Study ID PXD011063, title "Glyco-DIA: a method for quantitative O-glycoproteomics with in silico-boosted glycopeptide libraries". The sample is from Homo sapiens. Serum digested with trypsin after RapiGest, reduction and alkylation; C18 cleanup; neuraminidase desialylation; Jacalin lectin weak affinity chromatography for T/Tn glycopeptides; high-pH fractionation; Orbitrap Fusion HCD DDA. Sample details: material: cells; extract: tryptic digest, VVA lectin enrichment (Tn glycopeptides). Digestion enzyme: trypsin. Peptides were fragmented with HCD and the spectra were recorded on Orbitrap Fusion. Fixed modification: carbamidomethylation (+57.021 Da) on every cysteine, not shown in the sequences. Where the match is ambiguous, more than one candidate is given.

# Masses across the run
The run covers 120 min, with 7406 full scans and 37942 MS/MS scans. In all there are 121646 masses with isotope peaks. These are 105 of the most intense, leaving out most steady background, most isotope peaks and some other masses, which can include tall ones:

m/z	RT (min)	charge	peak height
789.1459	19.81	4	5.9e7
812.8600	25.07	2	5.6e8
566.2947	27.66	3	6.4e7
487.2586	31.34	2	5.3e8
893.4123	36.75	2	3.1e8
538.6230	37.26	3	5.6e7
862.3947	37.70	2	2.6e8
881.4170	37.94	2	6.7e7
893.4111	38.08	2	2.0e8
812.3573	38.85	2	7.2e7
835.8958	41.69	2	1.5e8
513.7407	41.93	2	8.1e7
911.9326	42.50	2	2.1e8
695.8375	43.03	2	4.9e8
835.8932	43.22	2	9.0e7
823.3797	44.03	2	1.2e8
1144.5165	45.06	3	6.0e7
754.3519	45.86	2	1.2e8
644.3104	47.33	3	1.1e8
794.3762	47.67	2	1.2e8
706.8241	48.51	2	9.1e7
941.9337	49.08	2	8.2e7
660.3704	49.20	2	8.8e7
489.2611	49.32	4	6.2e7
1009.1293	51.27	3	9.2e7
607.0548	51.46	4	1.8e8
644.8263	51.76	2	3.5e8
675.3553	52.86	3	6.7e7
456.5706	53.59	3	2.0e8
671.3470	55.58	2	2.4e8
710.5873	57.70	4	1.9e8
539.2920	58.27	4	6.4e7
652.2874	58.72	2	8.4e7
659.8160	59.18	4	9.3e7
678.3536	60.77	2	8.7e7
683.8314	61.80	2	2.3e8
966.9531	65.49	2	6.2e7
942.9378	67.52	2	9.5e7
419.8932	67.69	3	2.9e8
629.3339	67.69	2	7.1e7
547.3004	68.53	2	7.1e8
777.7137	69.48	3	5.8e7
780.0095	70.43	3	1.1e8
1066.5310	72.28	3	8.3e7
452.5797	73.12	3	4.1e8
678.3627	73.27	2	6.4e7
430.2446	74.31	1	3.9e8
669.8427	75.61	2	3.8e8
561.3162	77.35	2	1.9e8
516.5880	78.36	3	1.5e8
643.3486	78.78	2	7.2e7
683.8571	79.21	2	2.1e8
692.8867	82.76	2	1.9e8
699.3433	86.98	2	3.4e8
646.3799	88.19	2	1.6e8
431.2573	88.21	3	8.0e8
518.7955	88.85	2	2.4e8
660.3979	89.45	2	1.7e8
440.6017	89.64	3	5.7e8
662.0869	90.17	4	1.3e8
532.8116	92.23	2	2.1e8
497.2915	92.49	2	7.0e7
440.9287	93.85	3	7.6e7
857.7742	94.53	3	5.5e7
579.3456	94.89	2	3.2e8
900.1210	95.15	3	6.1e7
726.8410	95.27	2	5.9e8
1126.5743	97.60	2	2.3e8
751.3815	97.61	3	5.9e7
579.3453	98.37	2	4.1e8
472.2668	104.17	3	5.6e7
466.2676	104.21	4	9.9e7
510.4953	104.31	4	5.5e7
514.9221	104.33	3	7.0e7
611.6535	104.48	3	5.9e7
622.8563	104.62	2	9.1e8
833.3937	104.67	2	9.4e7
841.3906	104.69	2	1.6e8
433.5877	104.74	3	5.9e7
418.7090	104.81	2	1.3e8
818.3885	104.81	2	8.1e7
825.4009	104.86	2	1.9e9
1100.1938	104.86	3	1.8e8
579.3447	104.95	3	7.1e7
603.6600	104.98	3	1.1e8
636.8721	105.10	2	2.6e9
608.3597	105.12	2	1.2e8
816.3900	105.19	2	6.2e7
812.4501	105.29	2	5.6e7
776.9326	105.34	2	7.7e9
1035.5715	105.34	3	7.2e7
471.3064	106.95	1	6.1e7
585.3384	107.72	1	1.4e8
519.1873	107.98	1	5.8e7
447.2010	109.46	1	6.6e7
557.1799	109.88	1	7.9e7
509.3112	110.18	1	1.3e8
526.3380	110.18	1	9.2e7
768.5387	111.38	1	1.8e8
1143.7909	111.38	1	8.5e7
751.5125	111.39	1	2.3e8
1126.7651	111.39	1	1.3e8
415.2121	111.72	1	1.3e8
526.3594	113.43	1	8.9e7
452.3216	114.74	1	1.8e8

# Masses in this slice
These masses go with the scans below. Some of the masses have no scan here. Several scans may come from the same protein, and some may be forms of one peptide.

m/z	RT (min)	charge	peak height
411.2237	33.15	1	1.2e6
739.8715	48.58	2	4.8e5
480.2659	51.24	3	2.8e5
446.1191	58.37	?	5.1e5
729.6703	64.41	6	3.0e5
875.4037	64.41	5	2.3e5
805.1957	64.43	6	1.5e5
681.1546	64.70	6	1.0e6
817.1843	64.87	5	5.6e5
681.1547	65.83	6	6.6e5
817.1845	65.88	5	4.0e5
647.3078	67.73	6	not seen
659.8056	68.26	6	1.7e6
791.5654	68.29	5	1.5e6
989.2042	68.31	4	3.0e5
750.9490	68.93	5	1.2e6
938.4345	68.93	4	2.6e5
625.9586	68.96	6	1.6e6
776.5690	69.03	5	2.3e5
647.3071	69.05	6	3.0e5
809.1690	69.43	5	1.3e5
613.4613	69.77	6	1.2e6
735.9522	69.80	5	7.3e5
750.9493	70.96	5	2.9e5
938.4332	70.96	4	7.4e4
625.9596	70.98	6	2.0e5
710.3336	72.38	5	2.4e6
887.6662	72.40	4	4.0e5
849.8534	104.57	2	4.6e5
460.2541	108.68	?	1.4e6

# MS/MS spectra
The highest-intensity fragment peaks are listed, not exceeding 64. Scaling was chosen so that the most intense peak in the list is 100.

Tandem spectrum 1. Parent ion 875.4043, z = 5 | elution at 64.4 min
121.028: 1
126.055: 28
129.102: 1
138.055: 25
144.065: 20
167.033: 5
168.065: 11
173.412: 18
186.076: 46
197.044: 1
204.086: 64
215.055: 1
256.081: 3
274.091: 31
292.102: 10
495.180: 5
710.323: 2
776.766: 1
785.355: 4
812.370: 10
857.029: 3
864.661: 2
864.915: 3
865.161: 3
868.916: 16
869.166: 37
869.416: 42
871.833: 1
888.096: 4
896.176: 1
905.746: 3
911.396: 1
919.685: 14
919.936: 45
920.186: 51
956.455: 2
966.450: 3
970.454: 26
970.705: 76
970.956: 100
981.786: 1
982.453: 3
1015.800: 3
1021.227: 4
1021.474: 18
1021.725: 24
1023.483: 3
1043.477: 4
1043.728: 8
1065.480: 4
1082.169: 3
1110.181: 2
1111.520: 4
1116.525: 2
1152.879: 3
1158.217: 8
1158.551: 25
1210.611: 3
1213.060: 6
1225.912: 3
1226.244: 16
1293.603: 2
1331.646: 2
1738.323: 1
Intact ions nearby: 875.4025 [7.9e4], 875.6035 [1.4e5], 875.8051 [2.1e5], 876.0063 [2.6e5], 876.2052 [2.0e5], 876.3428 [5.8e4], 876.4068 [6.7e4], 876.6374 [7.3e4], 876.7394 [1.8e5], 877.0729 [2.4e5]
Putative IDs: unidentified

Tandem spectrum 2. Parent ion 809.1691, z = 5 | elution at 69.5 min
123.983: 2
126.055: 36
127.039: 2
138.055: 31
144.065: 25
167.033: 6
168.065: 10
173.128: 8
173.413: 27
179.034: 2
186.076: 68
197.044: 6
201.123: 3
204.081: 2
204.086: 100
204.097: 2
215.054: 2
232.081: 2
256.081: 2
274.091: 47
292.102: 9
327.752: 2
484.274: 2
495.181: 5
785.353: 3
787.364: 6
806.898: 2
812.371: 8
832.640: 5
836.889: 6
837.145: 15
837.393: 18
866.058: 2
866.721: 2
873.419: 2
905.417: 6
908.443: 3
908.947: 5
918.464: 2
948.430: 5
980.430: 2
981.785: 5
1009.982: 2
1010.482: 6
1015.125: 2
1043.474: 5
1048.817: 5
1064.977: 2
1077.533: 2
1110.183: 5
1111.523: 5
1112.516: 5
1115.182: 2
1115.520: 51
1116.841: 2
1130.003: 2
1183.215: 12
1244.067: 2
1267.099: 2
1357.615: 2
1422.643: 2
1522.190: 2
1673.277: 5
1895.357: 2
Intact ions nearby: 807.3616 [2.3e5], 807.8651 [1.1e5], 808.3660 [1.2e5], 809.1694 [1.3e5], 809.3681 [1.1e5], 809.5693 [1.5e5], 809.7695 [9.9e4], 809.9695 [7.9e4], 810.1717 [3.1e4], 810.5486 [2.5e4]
Putative IDs: unidentified

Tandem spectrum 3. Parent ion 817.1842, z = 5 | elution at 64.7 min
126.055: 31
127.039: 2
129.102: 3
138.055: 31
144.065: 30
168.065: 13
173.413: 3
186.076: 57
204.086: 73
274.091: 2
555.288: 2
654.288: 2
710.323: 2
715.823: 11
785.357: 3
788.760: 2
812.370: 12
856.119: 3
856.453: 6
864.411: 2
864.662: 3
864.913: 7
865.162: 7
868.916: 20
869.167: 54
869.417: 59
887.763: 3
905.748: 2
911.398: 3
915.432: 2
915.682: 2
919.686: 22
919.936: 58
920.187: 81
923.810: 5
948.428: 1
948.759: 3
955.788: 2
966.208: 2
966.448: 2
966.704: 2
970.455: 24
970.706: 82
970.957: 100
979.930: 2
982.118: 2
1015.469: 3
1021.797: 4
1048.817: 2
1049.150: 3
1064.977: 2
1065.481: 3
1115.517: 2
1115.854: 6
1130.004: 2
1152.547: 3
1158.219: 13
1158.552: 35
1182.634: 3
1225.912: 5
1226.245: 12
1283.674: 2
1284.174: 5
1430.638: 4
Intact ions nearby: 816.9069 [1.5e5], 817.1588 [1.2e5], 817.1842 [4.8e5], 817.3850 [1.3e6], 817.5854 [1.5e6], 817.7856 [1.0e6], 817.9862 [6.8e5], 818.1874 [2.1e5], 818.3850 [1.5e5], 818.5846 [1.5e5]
Putative IDs: no peptide assigned

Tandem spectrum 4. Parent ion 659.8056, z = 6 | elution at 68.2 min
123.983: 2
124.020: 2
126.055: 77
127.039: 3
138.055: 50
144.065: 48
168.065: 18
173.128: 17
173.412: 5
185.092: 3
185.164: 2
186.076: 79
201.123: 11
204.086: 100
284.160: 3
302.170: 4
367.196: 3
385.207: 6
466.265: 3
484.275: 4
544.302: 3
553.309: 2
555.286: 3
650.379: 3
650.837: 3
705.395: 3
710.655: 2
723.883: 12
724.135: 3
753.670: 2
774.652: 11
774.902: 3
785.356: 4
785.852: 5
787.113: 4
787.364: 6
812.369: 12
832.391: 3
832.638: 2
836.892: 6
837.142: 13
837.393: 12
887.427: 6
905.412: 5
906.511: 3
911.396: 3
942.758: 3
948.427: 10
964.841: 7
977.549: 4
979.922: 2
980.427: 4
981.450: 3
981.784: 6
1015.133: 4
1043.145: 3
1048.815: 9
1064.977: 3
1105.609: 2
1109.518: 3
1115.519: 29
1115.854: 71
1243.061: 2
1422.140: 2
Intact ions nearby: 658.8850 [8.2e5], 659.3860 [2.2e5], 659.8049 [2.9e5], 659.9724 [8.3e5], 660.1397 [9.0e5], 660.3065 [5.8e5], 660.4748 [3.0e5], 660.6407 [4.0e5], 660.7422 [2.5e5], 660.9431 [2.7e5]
Putative IDs:
1) TVTTVETQNLEGLHHDGQFCHKPCPPGER plus O-linked sugar of composition HexNAc3 (+609.238 Da), site not determined	very likely
From: Tumor necrosis factor receptor superfamily member 6 (FAS, P25445)
What each peak is: 138.06 HexNAc fragment oxonium; 144.07 HexNAc fragment oxonium; 168.07 HexNAc-2H2O oxonium; 173.13 a2; 186.08 HexNAc-H2O oxonium; 201.12 b2; 204.09 HexNAc oxonium; 284.16 b3-H2O; 302.17 b3; 385.21 b4-H2O; 484.28 b5-H2O; 555.29 y5; 785.36 y13++; 785.85 y13++ iso1; 812.37 y7; 836.89 Y0++++; 837.14 Y0++++ iso1; 837.39 Y0++++ iso2; 905.41 y23+++; 911.40 y15++; 948.43 y24+++; 979.92 y16++; 980.43 y16++ iso1; 981.45 y25+++; 981.78 y25+++ iso1; 1015.13 y26+++; 1048.82 y27+++; 1064.98 y18++; 1115.52 Y0+++; 1115.85 Y0+++ iso1; 1243.06 y21++; 1422.14 y24++

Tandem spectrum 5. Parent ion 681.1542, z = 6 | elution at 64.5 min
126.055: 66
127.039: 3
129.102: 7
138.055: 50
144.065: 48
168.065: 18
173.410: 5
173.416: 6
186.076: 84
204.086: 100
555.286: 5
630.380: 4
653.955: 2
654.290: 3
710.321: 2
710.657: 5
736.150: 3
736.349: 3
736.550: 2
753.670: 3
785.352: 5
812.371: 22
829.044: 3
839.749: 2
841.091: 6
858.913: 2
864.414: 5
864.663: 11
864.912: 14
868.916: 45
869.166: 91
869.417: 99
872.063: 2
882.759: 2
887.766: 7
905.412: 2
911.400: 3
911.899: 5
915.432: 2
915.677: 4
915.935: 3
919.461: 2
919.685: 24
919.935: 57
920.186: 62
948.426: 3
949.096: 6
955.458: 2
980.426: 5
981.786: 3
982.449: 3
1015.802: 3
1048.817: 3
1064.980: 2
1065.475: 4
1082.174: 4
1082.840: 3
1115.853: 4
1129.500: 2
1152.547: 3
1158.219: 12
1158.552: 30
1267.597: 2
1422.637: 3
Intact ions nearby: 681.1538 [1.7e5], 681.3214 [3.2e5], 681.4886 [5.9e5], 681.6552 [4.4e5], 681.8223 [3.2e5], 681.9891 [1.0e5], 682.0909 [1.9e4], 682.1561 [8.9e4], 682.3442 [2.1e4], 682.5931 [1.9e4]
Putative IDs: not identified

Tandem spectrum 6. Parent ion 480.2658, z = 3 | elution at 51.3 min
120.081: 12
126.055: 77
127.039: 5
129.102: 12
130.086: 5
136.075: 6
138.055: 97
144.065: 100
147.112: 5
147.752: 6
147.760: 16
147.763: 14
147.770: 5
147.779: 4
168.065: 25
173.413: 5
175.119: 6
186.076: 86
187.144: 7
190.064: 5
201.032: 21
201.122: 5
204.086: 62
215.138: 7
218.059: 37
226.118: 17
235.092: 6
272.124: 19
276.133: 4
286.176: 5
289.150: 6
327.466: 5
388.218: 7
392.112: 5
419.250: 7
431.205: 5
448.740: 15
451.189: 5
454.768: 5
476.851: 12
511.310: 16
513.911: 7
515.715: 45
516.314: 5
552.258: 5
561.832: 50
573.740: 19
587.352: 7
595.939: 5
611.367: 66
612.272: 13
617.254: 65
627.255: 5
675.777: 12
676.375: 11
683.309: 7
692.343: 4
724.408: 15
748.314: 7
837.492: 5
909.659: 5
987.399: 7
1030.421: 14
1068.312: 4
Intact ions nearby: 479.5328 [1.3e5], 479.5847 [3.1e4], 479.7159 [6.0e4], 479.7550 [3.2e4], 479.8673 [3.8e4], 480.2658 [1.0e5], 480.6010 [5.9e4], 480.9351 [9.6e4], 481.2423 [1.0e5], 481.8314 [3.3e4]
Putative IDs:
1) GCVTIAIHAKPGSK	near certain
From: UPF0235 protein C15orf40 (C15orf40, Q8WUR7)
What each peak is: 129.10 y1-H2O; 130.09 y1-NH3; 147.11 y1; 190.06 a2; 218.06 b2; 286.18 int TIA; 388.22 y4; 419.25 y8++; 454.77 y9++; 511.31 y10++; 516.31 y5; 561.83 y11++; 587.35 y6; 611.37 y12++; 724.41 y7; 837.49 y8

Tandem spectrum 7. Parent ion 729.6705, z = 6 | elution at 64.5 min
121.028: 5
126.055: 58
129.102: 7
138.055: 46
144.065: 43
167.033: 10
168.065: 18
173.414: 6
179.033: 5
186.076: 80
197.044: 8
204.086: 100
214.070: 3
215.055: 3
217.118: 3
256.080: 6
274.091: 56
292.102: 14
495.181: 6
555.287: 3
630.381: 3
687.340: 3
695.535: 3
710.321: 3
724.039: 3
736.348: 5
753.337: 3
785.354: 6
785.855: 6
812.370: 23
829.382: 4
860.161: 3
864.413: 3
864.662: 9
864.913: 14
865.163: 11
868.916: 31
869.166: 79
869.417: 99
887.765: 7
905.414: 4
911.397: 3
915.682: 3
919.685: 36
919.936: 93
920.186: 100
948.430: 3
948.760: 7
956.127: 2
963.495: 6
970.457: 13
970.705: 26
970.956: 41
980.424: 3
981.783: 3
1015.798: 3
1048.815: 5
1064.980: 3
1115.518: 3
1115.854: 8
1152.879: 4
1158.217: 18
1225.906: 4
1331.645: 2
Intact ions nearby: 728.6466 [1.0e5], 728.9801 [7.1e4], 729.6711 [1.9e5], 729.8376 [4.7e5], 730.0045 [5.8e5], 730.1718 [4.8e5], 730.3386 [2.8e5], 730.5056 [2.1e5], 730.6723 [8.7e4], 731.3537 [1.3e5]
Putative IDs: unassigned

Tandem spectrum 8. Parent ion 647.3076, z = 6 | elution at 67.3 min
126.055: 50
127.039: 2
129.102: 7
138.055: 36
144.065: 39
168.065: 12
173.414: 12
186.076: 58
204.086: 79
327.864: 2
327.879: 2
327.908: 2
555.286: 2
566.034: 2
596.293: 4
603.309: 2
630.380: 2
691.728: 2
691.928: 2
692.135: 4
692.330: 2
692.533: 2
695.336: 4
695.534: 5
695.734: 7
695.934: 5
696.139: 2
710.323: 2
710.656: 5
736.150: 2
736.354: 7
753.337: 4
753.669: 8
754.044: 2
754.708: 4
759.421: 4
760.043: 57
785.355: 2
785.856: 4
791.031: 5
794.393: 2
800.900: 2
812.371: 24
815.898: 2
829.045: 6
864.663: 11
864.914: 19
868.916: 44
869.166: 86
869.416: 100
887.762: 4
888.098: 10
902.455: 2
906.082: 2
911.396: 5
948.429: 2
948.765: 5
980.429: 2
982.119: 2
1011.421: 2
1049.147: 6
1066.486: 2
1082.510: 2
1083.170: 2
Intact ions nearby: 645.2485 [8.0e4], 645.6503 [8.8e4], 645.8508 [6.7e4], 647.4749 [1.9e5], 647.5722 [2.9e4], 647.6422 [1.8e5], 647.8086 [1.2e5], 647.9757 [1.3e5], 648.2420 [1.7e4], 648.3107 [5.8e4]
Putative IDs: no confident match

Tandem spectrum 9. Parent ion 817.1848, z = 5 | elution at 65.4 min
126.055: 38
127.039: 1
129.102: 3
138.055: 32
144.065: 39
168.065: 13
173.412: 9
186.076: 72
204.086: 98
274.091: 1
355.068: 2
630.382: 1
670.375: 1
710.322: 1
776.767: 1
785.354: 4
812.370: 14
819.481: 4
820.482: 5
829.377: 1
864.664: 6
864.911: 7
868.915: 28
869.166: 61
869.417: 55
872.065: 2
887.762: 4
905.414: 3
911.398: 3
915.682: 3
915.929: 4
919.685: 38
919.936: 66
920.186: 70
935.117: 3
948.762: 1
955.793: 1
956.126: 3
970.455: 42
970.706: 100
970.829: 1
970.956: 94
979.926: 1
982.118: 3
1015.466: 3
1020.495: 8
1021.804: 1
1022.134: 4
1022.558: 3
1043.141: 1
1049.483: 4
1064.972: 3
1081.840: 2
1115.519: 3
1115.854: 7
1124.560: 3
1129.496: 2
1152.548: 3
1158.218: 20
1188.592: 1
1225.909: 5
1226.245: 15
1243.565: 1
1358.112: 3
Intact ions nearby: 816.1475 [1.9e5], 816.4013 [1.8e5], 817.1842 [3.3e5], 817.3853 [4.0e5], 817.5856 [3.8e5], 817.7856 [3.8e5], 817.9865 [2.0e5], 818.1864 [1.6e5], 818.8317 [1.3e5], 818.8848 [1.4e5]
Putative IDs: no peptide assigned

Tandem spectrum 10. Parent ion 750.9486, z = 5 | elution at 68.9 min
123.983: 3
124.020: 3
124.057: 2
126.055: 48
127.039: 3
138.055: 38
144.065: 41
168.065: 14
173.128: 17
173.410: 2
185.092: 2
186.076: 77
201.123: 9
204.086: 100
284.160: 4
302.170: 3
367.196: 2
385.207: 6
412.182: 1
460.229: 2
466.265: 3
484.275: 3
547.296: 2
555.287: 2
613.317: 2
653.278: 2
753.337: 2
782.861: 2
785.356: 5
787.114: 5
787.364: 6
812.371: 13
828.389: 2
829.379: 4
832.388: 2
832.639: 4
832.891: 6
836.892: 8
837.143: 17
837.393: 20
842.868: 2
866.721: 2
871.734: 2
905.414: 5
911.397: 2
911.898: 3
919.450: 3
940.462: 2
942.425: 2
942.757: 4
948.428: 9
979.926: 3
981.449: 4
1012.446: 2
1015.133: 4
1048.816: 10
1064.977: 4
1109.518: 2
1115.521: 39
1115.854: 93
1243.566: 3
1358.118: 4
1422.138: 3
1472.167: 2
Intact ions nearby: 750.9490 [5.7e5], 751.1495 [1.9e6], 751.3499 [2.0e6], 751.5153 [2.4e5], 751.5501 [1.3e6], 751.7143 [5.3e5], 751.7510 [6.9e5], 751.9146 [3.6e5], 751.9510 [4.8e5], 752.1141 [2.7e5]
Putative IDs:
1) TVTTVETQNLEGLHHDGQFCHKPCPPGER plus O-linked sugar of composition HexNAc2 (+406.159 Da), site not determined	very likely
From: Tumor necrosis factor receptor superfamily member 6 (FAS, P25445)
What each peak is: 138.06 HexNAc fragment oxonium; 144.07 HexNAc fragment oxonium; 168.07 HexNAc-2H2O oxonium; 173.13 a2; 186.08 HexNAc-H2O oxonium; 201.12 b2; 204.09 HexNAc oxonium; 284.16 b3-H2O; 302.17 b3; 385.21 b4-H2O; 484.28 b5-H2O; 555.29 y5; 613.32 b6-H2O; 753.34 y19+++; 785.36 y13++; 812.37 y7; 836.89 Y0++++; 837.14 Y0++++ iso1; 837.39 Y0++++ iso2; 842.87 y14++; 871.73 y22+++; 905.41 y23+++; 911.40 y15++; 911.90 y15++ iso1; 940.46 y8; 948.43 y24+++; 979.93 y16++; 981.45 y25+++; 1015.13 y26+++; 1048.82 y27+++; 1064.98 y18++; 1115.52 Y0+++; 1115.85 Y0+++ iso1; 1422.14 y24++

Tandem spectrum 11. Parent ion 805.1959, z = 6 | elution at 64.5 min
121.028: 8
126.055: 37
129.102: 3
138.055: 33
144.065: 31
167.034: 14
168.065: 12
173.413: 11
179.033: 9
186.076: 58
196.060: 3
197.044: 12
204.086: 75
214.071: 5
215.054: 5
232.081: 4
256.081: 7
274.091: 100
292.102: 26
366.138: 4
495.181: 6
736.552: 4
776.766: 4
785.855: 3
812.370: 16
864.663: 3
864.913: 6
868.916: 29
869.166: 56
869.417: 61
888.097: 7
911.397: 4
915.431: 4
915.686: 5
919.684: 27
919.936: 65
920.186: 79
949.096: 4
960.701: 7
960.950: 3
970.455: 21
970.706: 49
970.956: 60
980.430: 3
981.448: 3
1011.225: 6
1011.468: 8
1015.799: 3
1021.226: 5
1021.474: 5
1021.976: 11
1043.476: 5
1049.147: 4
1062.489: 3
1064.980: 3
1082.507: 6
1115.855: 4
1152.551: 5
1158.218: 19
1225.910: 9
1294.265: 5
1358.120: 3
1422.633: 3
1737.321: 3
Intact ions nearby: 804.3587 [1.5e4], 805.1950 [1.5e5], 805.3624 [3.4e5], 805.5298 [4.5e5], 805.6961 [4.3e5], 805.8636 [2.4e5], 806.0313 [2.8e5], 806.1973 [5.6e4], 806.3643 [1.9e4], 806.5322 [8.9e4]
Putative IDs: no reliable match

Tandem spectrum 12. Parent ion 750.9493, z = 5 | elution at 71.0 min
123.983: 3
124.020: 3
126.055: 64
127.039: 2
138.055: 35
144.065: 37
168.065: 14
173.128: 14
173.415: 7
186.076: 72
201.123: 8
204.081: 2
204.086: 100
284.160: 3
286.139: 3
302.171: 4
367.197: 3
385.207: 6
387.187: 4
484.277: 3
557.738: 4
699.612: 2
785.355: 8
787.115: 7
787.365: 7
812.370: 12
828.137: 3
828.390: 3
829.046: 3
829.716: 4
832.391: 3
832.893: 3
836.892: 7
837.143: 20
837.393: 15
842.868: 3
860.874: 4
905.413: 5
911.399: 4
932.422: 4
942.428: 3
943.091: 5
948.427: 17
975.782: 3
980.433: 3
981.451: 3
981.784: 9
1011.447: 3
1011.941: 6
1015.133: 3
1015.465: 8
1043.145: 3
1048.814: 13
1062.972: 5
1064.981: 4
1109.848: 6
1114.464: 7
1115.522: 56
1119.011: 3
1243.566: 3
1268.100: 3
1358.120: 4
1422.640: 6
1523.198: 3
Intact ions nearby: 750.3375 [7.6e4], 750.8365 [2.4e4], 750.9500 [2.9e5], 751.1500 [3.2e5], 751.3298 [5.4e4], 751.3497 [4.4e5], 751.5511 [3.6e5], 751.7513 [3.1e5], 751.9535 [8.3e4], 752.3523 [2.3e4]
Putative IDs: not identified

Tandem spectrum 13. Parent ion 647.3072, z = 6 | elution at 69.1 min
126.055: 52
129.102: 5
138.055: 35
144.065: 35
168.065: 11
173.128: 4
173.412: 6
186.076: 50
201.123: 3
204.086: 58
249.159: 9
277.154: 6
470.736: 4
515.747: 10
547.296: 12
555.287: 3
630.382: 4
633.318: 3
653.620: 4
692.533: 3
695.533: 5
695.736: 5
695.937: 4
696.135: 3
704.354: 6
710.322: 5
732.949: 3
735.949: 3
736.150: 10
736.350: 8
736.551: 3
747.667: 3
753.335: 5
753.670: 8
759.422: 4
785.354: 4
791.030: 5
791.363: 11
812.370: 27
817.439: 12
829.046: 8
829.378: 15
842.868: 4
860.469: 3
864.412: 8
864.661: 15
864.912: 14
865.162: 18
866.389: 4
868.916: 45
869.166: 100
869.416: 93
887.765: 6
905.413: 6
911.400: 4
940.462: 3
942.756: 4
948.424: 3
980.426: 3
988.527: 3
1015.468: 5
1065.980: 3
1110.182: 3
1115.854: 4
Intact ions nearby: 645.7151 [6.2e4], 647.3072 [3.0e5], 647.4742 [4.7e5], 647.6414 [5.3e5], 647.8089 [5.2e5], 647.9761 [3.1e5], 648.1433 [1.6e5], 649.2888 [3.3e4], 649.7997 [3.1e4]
Putative IDs:
1) KTVTTVETQNLEGLHHDGQFCHKPCPPGER + O-linked sugar of composition HexNAc2 (+406.159 Da) (site open)	very likely
From: Tumor necrosis factor receptor superfamily member 6 (FAS, P25445)
What each peak is: 138.06 HexNAc fragment oxonium; 144.07 HexNAc fragment oxonium; 168.07 HexNAc-2H2O oxonium; 173.13 int TV-CO; 186.08 HexNAc-H2O oxonium; 201.12 int TV; 204.09 HexNAc oxonium; 470.74 y8++; 555.29 y5; 630.38 b6; 653.62 y16+++; 710.32 y18+++; 735.95 Y1^5; 736.15 Y1^5 iso1; 736.35 Y1^5 iso2; 736.55 Y1^5 iso3; 753.34 y19+++; 753.67 y19+++ iso1; 759.42 b7; 785.35 y13++; 791.03 y20+++; 791.36 y20+++ iso1; 812.37 y7; 829.05 y21+++; 829.38 y21+++ iso1; 842.87 y14++; 860.47 b8; 868.92 Y0++++; 869.17 Y0++++ iso1; 869.42 Y0++++ iso2; 887.77 b23+++; 905.41 y23+++; 911.40 y15++; 940.46 y8; 948.42 y24+++; 988.53 b9

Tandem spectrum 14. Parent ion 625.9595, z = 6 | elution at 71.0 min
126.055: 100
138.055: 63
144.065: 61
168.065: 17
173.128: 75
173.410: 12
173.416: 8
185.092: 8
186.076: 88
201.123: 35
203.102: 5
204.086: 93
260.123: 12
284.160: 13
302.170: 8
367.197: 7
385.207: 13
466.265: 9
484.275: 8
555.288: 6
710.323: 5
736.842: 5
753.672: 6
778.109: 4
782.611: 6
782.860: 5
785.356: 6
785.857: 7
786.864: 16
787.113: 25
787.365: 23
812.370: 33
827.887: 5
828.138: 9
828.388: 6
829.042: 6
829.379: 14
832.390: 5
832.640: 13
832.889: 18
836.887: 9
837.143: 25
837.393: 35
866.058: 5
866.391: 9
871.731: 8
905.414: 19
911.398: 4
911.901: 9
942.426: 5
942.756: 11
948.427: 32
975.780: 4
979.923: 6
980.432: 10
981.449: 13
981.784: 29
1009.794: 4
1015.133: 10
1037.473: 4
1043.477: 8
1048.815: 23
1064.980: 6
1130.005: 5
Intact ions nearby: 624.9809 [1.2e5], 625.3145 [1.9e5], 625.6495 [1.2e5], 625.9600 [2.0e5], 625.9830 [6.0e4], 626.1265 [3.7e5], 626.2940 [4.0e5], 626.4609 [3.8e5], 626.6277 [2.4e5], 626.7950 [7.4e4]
Putative IDs:
1) TVTTVETQNLEGLHHDGQFCHKPCPPGER and O-linked sugar of composition HexNAc2 (+406.159 Da), position not fixed by the fragments	very likely
From: Tumor necrosis factor receptor superfamily member 6 (FAS, P25445)
What each peak is: 138.06 HexNAc fragment oxonium; 144.07 HexNAc fragment oxonium; 168.07 HexNAc-2H2O oxonium; 173.13 a2; 185.09 int TT-H2O; 186.08 HexNAc-H2O oxonium; 201.12 b2; 203.10 int TT; 204.09 HexNAc oxonium; 284.16 b3-H2O; 302.17 b3; 385.21 b4-H2O; 484.28 b5-H2O; 555.29 y5; 710.32 y18+++; 785.36 y13++; 785.86 y13++ iso1; 812.37 y7; 829.04 y21+++; 829.38 y21+++ iso1; 836.89 Y0++++; 837.14 Y0++++ iso1; 837.39 Y0++++ iso2; 871.73 y22+++; 905.41 y23+++; 911.40 y15++; 911.90 y15++ iso1; 948.43 y24+++; 979.92 y16++; 980.43 y16++ iso1; 981.45 y25+++; 981.78 y25+++ iso1; 1015.13 y26+++; 1048.82 y27+++; 1064.98 y18++

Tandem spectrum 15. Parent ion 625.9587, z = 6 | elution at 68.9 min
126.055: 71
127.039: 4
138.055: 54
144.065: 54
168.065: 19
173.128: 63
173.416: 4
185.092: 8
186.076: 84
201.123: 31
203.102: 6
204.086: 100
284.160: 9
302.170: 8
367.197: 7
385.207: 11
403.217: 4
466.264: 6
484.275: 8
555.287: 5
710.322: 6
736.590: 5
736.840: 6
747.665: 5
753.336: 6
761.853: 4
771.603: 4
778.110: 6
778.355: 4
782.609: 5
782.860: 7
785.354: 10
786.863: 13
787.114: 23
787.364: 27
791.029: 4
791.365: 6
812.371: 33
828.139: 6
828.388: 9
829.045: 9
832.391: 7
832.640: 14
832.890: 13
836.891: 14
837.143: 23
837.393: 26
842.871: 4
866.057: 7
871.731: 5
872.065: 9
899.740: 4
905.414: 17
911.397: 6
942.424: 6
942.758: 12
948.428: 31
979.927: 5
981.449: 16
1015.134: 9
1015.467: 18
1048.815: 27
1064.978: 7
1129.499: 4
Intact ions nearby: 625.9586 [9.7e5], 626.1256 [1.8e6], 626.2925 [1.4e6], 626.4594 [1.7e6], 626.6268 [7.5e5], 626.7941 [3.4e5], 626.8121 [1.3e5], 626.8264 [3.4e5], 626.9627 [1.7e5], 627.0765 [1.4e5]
Putative IDs:
1) TVTTVETQNLEGLHHDGQFCHKPCPPGER plus O-linked sugar of composition HexNAc2 (+406.159 Da), site not determined	very likely
From: Tumor necrosis factor receptor superfamily member 6 (FAS, P25445)
What each peak is: 138.06 HexNAc fragment oxonium; 144.07 HexNAc fragment oxonium; 168.07 HexNAc-2H2O oxonium; 173.13 a2; 185.09 int TT-H2O; 186.08 HexNAc-H2O oxonium; 201.12 b2; 203.10 int TT; 204.09 HexNAc oxonium; 284.16 b3-H2O; 302.17 b3; 385.21 b4-H2O; 403.22 b4; 484.28 b5-H2O; 555.29 y5; 710.32 y18+++; 753.34 y19+++; 785.35 y13++; 791.03 y20+++; 791.37 y20+++ iso1; 812.37 y7; 829.05 y21+++; 836.89 Y0++++; 837.14 Y0++++ iso1; 837.39 Y0++++ iso2; 842.87 y14++; 871.73 y22+++; 872.07 y22+++ iso1; 905.41 y23+++; 911.40 y15++; 948.43 y24+++; 979.93 y16++; 981.45 y25+++; 1015.13 y26+++; 1015.47 y26+++ iso1; 1048.82 y27+++; 1064.98 y18++; 1129.50 y19++

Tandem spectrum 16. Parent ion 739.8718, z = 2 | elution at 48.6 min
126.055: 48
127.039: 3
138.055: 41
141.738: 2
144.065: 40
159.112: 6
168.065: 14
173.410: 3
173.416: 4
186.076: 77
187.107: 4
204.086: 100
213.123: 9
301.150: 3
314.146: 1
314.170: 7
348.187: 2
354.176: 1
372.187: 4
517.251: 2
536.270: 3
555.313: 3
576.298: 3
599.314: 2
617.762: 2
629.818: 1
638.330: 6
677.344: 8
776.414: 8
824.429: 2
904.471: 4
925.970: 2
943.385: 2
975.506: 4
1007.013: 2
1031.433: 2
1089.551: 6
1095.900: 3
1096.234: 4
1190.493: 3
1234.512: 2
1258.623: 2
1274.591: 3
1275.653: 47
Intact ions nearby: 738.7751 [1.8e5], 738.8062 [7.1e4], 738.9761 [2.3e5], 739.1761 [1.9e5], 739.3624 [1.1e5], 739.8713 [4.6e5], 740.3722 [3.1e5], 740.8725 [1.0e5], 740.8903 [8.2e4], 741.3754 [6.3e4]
Putative IDs:
1) SVNAQVTDINSK, carrying O-linked sugar of composition HexNAc1 (+203.079 Da) at an undetermined site	very likely
From: Tumor necrosis factor receptor superfamily member 6 (FAS, P25445)
What each peak is: 138.06 HexNAc fragment oxonium; 144.07 HexNAc fragment oxonium; 159.11 a2; 168.07 HexNAc-2H2O oxonium; 186.08 HexNAc-H2O oxonium; 187.11 b2; 204.09 HexNAc oxonium; 301.15 b3; 314.15 int NAQ; 348.19 y3; 354.18 b4-H2O; 372.19 b4; 536.27 y10-H2O++; 576.30 y5; 599.31 b6; 638.33 Y0++; 677.34 y6; 776.41 y7; 904.47 y8; 975.51 y9; 1089.55 y10; 1275.65 Y0

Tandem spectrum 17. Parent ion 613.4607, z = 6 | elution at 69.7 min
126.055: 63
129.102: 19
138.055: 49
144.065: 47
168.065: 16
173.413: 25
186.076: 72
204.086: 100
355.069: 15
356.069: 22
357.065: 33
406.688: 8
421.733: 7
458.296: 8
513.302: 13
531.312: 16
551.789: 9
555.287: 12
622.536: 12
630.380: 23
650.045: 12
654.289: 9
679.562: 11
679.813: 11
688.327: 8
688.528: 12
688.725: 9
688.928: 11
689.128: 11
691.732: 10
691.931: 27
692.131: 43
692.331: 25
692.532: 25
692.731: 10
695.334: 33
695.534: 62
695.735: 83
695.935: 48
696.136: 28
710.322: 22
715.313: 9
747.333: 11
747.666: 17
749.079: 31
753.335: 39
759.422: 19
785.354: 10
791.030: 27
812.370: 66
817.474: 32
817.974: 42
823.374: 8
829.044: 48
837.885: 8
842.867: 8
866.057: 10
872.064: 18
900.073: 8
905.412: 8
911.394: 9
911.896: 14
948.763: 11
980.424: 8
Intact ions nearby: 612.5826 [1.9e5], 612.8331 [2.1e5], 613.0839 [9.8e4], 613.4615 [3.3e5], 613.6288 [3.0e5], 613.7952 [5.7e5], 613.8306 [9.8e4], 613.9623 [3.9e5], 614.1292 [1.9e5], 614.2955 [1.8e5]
Putative IDs:
1) KTVTTVETQNLEGLHHDGQFCHKPCPPGER, carrying O-linked sugar of composition HexNAc1 (+203.079 Da) at an undetermined site	very likely
From: Tumor necrosis factor receptor superfamily member 6 (FAS, P25445)
What each peak is: 138.06 HexNAc fragment oxonium; 144.07 HexNAc fragment oxonium; 168.07 HexNAc-2H2O oxonium; 186.08 HexNAc-H2O oxonium; 204.09 HexNAc oxonium; 406.69 y7++; 421.73 b8-H2O++; 513.30 b5-H2O; 531.31 b5; 551.79 b10++; 555.29 y5; 630.38 b6; 695.33 Y0^5; 695.53 Y0^5 iso1; 695.74 Y0^5 iso2; 695.94 Y0^5 iso3; 710.32 y18+++; 715.31 y6; 753.34 y19+++; 759.42 b7; 785.35 y13++; 791.03 y20+++; 812.37 y7; 829.04 y21+++; 842.87 y14++; 905.41 y23+++; 911.39 y15++; 911.90 y15++ iso1

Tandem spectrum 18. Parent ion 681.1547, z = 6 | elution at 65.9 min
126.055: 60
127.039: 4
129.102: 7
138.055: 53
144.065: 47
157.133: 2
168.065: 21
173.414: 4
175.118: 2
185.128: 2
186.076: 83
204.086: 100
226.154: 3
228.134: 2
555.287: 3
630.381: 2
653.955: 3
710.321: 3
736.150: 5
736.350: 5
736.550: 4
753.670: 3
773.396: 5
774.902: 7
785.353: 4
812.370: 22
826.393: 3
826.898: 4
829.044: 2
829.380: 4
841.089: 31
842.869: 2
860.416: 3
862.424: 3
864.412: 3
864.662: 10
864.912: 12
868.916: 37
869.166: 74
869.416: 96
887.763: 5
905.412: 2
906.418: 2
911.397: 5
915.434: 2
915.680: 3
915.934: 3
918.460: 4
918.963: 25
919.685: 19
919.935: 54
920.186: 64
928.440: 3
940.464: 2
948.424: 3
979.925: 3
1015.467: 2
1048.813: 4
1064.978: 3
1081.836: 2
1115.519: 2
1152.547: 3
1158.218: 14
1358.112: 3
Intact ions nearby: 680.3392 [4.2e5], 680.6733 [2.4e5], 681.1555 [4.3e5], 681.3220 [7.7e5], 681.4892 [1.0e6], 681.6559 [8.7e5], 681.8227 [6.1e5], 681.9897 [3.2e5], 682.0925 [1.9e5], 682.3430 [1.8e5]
Putative IDs:
1) KTVTTVETQNLEGLHHDGQFCHKPCPPGER and O-linked sugar of composition HexNAc3 (+609.238 Da), position not fixed by the fragments	very likely
From: Tumor necrosis factor receptor superfamily member 6 (FAS, P25445)
What each peak is: 138.06 HexNAc fragment oxonium; 144.07 HexNAc fragment oxonium; 168.07 HexNAc-2H2O oxonium; 175.12 y1; 186.08 HexNAc-H2O oxonium; 204.09 HexNAc oxonium; 226.15 int KP; 228.13 int NL; 555.29 y5; 630.38 b6; 710.32 y18+++; 785.35 y13++; 812.37 y7; 829.04 y21+++; 829.38 y21+++ iso1; 842.87 y14++; 868.92 Y0++++; 869.17 Y0++++ iso1; 869.42 Y0++++ iso2; 887.76 b23+++; 905.41 y23+++; 911.40 y15++; 919.69 Y1++++; 919.94 Y1++++ iso1; 920.19 Y1++++ iso2; 940.46 y8; 948.42 y24+++; 979.93 y16++; 1048.81 y27+++; 1064.98 y18++; 1081.84 y28+++; 1115.52 y29+++; 1158.22 Y0+++

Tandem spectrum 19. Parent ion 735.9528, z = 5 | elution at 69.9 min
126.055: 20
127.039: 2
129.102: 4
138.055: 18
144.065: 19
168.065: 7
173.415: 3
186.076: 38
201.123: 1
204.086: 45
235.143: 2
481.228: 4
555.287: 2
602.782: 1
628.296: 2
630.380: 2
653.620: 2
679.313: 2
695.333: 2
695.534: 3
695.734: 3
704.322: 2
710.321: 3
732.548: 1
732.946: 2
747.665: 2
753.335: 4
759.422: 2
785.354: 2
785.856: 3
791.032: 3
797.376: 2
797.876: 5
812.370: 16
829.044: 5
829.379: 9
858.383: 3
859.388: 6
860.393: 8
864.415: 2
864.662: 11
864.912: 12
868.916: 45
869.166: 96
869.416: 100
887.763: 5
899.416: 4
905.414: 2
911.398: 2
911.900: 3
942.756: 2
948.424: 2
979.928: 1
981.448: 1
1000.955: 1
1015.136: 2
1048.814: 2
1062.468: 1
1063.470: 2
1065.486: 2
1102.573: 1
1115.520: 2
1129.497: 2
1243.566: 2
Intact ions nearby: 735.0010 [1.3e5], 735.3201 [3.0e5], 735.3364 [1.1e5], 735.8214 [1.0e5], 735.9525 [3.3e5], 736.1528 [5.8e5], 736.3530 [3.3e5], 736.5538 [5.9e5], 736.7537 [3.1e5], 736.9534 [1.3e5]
Putative IDs:
1) KTVTTVETQNLEGLHHDGQFCHKPCPPGER, carrying O-linked sugar of composition HexNAc1 (+203.079 Da) at an undetermined site	very likely
From: Tumor necrosis factor receptor superfamily member 6 (FAS, P25445)
What each peak is: 138.06 HexNAc fragment oxonium; 144.07 HexNAc fragment oxonium; 168.07 HexNAc-2H2O oxonium; 186.08 HexNAc-H2O oxonium; 201.12 int TV; 204.09 HexNAc oxonium; 555.29 y5; 630.38 b6; 653.62 y16+++; 695.33 Y0^5; 695.53 Y0^5 iso1; 695.73 Y0^5 iso2; 710.32 y18+++; 753.34 y19+++; 759.42 b7; 785.35 y13++; 785.86 y13++ iso1; 791.03 y20+++; 812.37 y7; 829.04 y21+++; 829.38 y21+++ iso1; 868.92 Y0++++; 869.17 Y0++++ iso1; 869.42 Y0++++ iso2; 887.76 b23+++; 905.41 y23+++; 911.40 y15++; 911.90 y15++ iso1; 948.42 y24+++; 979.93 y16++; 981.45 y25+++; 1015.14 y26+++; 1048.81 y27+++; 1102.57 b10; 1115.52 y29+++; 1129.50 y19++

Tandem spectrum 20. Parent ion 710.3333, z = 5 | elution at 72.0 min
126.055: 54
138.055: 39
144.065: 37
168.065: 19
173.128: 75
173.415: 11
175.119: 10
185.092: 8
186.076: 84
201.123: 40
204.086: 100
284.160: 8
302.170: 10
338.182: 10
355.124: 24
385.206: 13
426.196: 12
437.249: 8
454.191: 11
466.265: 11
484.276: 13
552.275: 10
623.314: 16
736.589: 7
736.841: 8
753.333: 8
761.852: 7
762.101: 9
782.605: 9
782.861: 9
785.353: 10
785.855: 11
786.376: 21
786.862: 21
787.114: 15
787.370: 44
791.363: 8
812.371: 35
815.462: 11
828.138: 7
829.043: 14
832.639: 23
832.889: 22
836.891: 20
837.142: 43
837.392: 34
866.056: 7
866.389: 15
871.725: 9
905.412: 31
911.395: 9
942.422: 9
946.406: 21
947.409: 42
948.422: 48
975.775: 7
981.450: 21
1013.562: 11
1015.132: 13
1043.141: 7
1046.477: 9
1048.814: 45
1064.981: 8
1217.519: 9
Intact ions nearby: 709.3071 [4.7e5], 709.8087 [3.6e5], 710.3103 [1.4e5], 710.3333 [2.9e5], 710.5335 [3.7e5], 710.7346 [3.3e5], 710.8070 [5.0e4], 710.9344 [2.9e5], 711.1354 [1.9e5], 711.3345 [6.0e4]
Putative IDs:
1) TVTTVETQNLEGLHHDGQFCHKPCPPGER with O-linked sugar of composition HexNAc1 (+203.079 Da) (unlocalised)	very likely
From: Tumor necrosis factor receptor superfamily member 6 (FAS, P25445)
What each peak is: 138.06 HexNAc fragment oxonium; 144.07 HexNAc fragment oxonium; 168.07 HexNAc-2H2O oxonium; 173.13 a2; 175.12 y1; 186.08 HexNAc-H2O oxonium; 201.12 b2; 204.09 HexNAc oxonium; 284.16 b3-H2O; 302.17 b3; 385.21 b4-H2O; 484.28 b5-H2O; 753.33 y19+++; 785.35 y13++; 785.86 y13++ iso1; 812.37 y7; 829.04 y21+++; 836.89 Y0++++; 837.14 Y0++++ iso1; 837.39 Y0++++ iso2; 871.73 y22+++; 905.41 y23+++; 911.40 y15++; 948.42 y24+++; 981.45 y25+++; 1015.13 y26+++; 1048.81 y27+++; 1064.98 y18++

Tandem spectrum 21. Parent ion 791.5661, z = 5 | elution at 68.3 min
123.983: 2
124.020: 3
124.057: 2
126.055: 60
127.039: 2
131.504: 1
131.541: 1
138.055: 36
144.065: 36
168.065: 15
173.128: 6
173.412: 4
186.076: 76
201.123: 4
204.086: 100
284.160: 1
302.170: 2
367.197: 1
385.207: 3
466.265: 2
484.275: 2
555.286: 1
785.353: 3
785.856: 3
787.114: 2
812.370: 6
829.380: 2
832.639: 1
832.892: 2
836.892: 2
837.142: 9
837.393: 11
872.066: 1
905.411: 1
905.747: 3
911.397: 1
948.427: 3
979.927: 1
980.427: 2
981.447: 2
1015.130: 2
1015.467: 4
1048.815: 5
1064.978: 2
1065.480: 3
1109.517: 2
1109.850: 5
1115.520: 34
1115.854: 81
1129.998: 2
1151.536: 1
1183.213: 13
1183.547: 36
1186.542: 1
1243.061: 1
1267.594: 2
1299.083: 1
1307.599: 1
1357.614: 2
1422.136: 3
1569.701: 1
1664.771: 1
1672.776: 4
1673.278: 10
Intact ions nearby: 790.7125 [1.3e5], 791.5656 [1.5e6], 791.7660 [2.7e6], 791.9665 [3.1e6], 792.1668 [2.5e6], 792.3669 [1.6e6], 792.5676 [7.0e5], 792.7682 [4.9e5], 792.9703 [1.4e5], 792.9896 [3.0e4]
Putative IDs:
1) TVTTVETQNLEGLHHDGQFCHKPCPPGER with O-linked sugar of composition HexNAc3 (+609.238 Da); the site is not settled	very likely
From: Tumor necrosis factor receptor superfamily member 6 (FAS, P25445)
What each peak is: 138.06 HexNAc fragment oxonium; 144.07 HexNAc fragment oxonium; 168.07 HexNAc-2H2O oxonium; 173.13 a2; 186.08 HexNAc-H2O oxonium; 201.12 b2; 204.09 HexNAc oxonium; 284.16 b3-H2O; 302.17 b3; 385.21 b4-H2O; 484.28 b5-H2O; 555.29 y5; 785.35 y13++; 785.86 y13++ iso1; 812.37 y7; 836.89 Y0++++; 905.41 y23+++; 905.75 y23+++ iso1; 911.40 y15++; 948.43 y24+++; 979.93 y16++; 980.43 y16++ iso1; 981.45 y25+++; 1015.13 y26+++; 1015.47 y26+++ iso1; 1048.82 y27+++; 1064.98 y18++; 1065.48 y18++ iso1; 1115.52 Y0+++; 1115.85 Y0+++ iso1; 1183.21 Y1+++; 1183.55 Y1+++ iso1; 1243.06 y21++; 1357.61 y23++; 1422.14 y24++; 1569.70 y13; 1672.78 Y0++; 1673.28 Y0++ iso1

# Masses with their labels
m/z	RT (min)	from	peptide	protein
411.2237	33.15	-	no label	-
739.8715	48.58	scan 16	SVNAQVTDINSK plus O-linked sugar of composition HexNAc1 (+203.079 Da), site not determined	FAS
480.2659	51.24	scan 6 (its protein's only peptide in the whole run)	GCVTIAIHAKPGSK	C15orf40 (rests on one peptide)
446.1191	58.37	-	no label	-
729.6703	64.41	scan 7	no label	-
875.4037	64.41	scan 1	no label	-
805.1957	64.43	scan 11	no label	-
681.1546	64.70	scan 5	no label	-
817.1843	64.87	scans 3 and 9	no label	-
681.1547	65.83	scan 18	KTVTTVETQNLEGLHHDGQFCHKPCPPGER, carrying O-linked sugar of composition HexNAc3 (+609.238 Da) at an undetermined site	FAS
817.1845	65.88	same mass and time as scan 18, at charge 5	KTVTTVETQNLEGLHHDGQFCHKPCPPGER with O-linked sugar of composition HexNAc3 (+609.238 Da); the site is not settled	FAS
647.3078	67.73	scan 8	no label	-
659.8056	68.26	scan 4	TVTTVETQNLEGLHHDGQFCHKPCPPGER, carrying O-linked sugar of composition HexNAc3 (+609.238 Da) at an undetermined site	FAS
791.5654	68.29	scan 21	TVTTVETQNLEGLHHDGQFCHKPCPPGER with O-linked sugar of composition HexNAc3 (+609.238 Da) (unlocalised)	FAS
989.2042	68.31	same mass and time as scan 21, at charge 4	TVTTVETQNLEGLHHDGQFCHKPCPPGER and O-linked sugar of composition HexNAc3 (+609.238 Da), position not fixed by the fragments	FAS
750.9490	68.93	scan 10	TVTTVETQNLEGLHHDGQFCHKPCPPGER with O-linked sugar of composition HexNAc2 (+406.159 Da) (unlocalised)	FAS
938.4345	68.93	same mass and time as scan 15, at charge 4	TVTTVETQNLEGLHHDGQFCHKPCPPGER + O-linked sugar of composition HexNAc2 (+406.159 Da) (site open)	FAS
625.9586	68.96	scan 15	TVTTVETQNLEGLHHDGQFCHKPCPPGER with O-linked sugar of composition HexNAc2 (+406.159 Da); the site is not settled	FAS
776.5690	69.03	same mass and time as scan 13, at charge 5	KTVTTVETQNLEGLHHDGQFCHKPCPPGER with O-linked sugar of composition HexNAc2 (+406.159 Da); the site is not settled	FAS
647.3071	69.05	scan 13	KTVTTVETQNLEGLHHDGQFCHKPCPPGER + O-linked sugar of composition HexNAc2 (+406.159 Da) (site open)	FAS
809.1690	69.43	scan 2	no label	-
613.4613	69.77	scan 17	KTVTTVETQNLEGLHHDGQFCHKPCPPGER, carrying O-linked sugar of composition HexNAc1 (+203.079 Da) at an undetermined site	FAS
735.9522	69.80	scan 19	KTVTTVETQNLEGLHHDGQFCHKPCPPGER and O-linked sugar of composition HexNAc1 (+203.079 Da), position not fixed by the fragments	FAS
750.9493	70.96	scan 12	no label	-
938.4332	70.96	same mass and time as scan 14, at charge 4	TVTTVETQNLEGLHHDGQFCHKPCPPGER + O-linked sugar of composition HexNAc2 (+406.159 Da) (site open)	FAS
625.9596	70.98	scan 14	TVTTVETQNLEGLHHDGQFCHKPCPPGER with O-linked sugar of composition HexNAc2 (+406.159 Da) (unlocalised)	FAS
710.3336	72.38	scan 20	TVTTVETQNLEGLHHDGQFCHKPCPPGER plus O-linked sugar of composition HexNAc1 (+203.079 Da), site not determined	FAS
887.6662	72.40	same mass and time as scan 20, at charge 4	TVTTVETQNLEGLHHDGQFCHKPCPPGER, carrying O-linked sugar of composition HexNAc1 (+203.079 Da) at an undetermined site	FAS
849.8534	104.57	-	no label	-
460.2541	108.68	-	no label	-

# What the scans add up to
- Scans 4, 10, 13, 14, 15, 16, 17, 18, 19, 20 and 21: 3 peptides of Tumor necrosis factor receptor superfamily member 6 (FAS, P25445). These scans cover residues 22-33 and 39-68 of its 335 residues.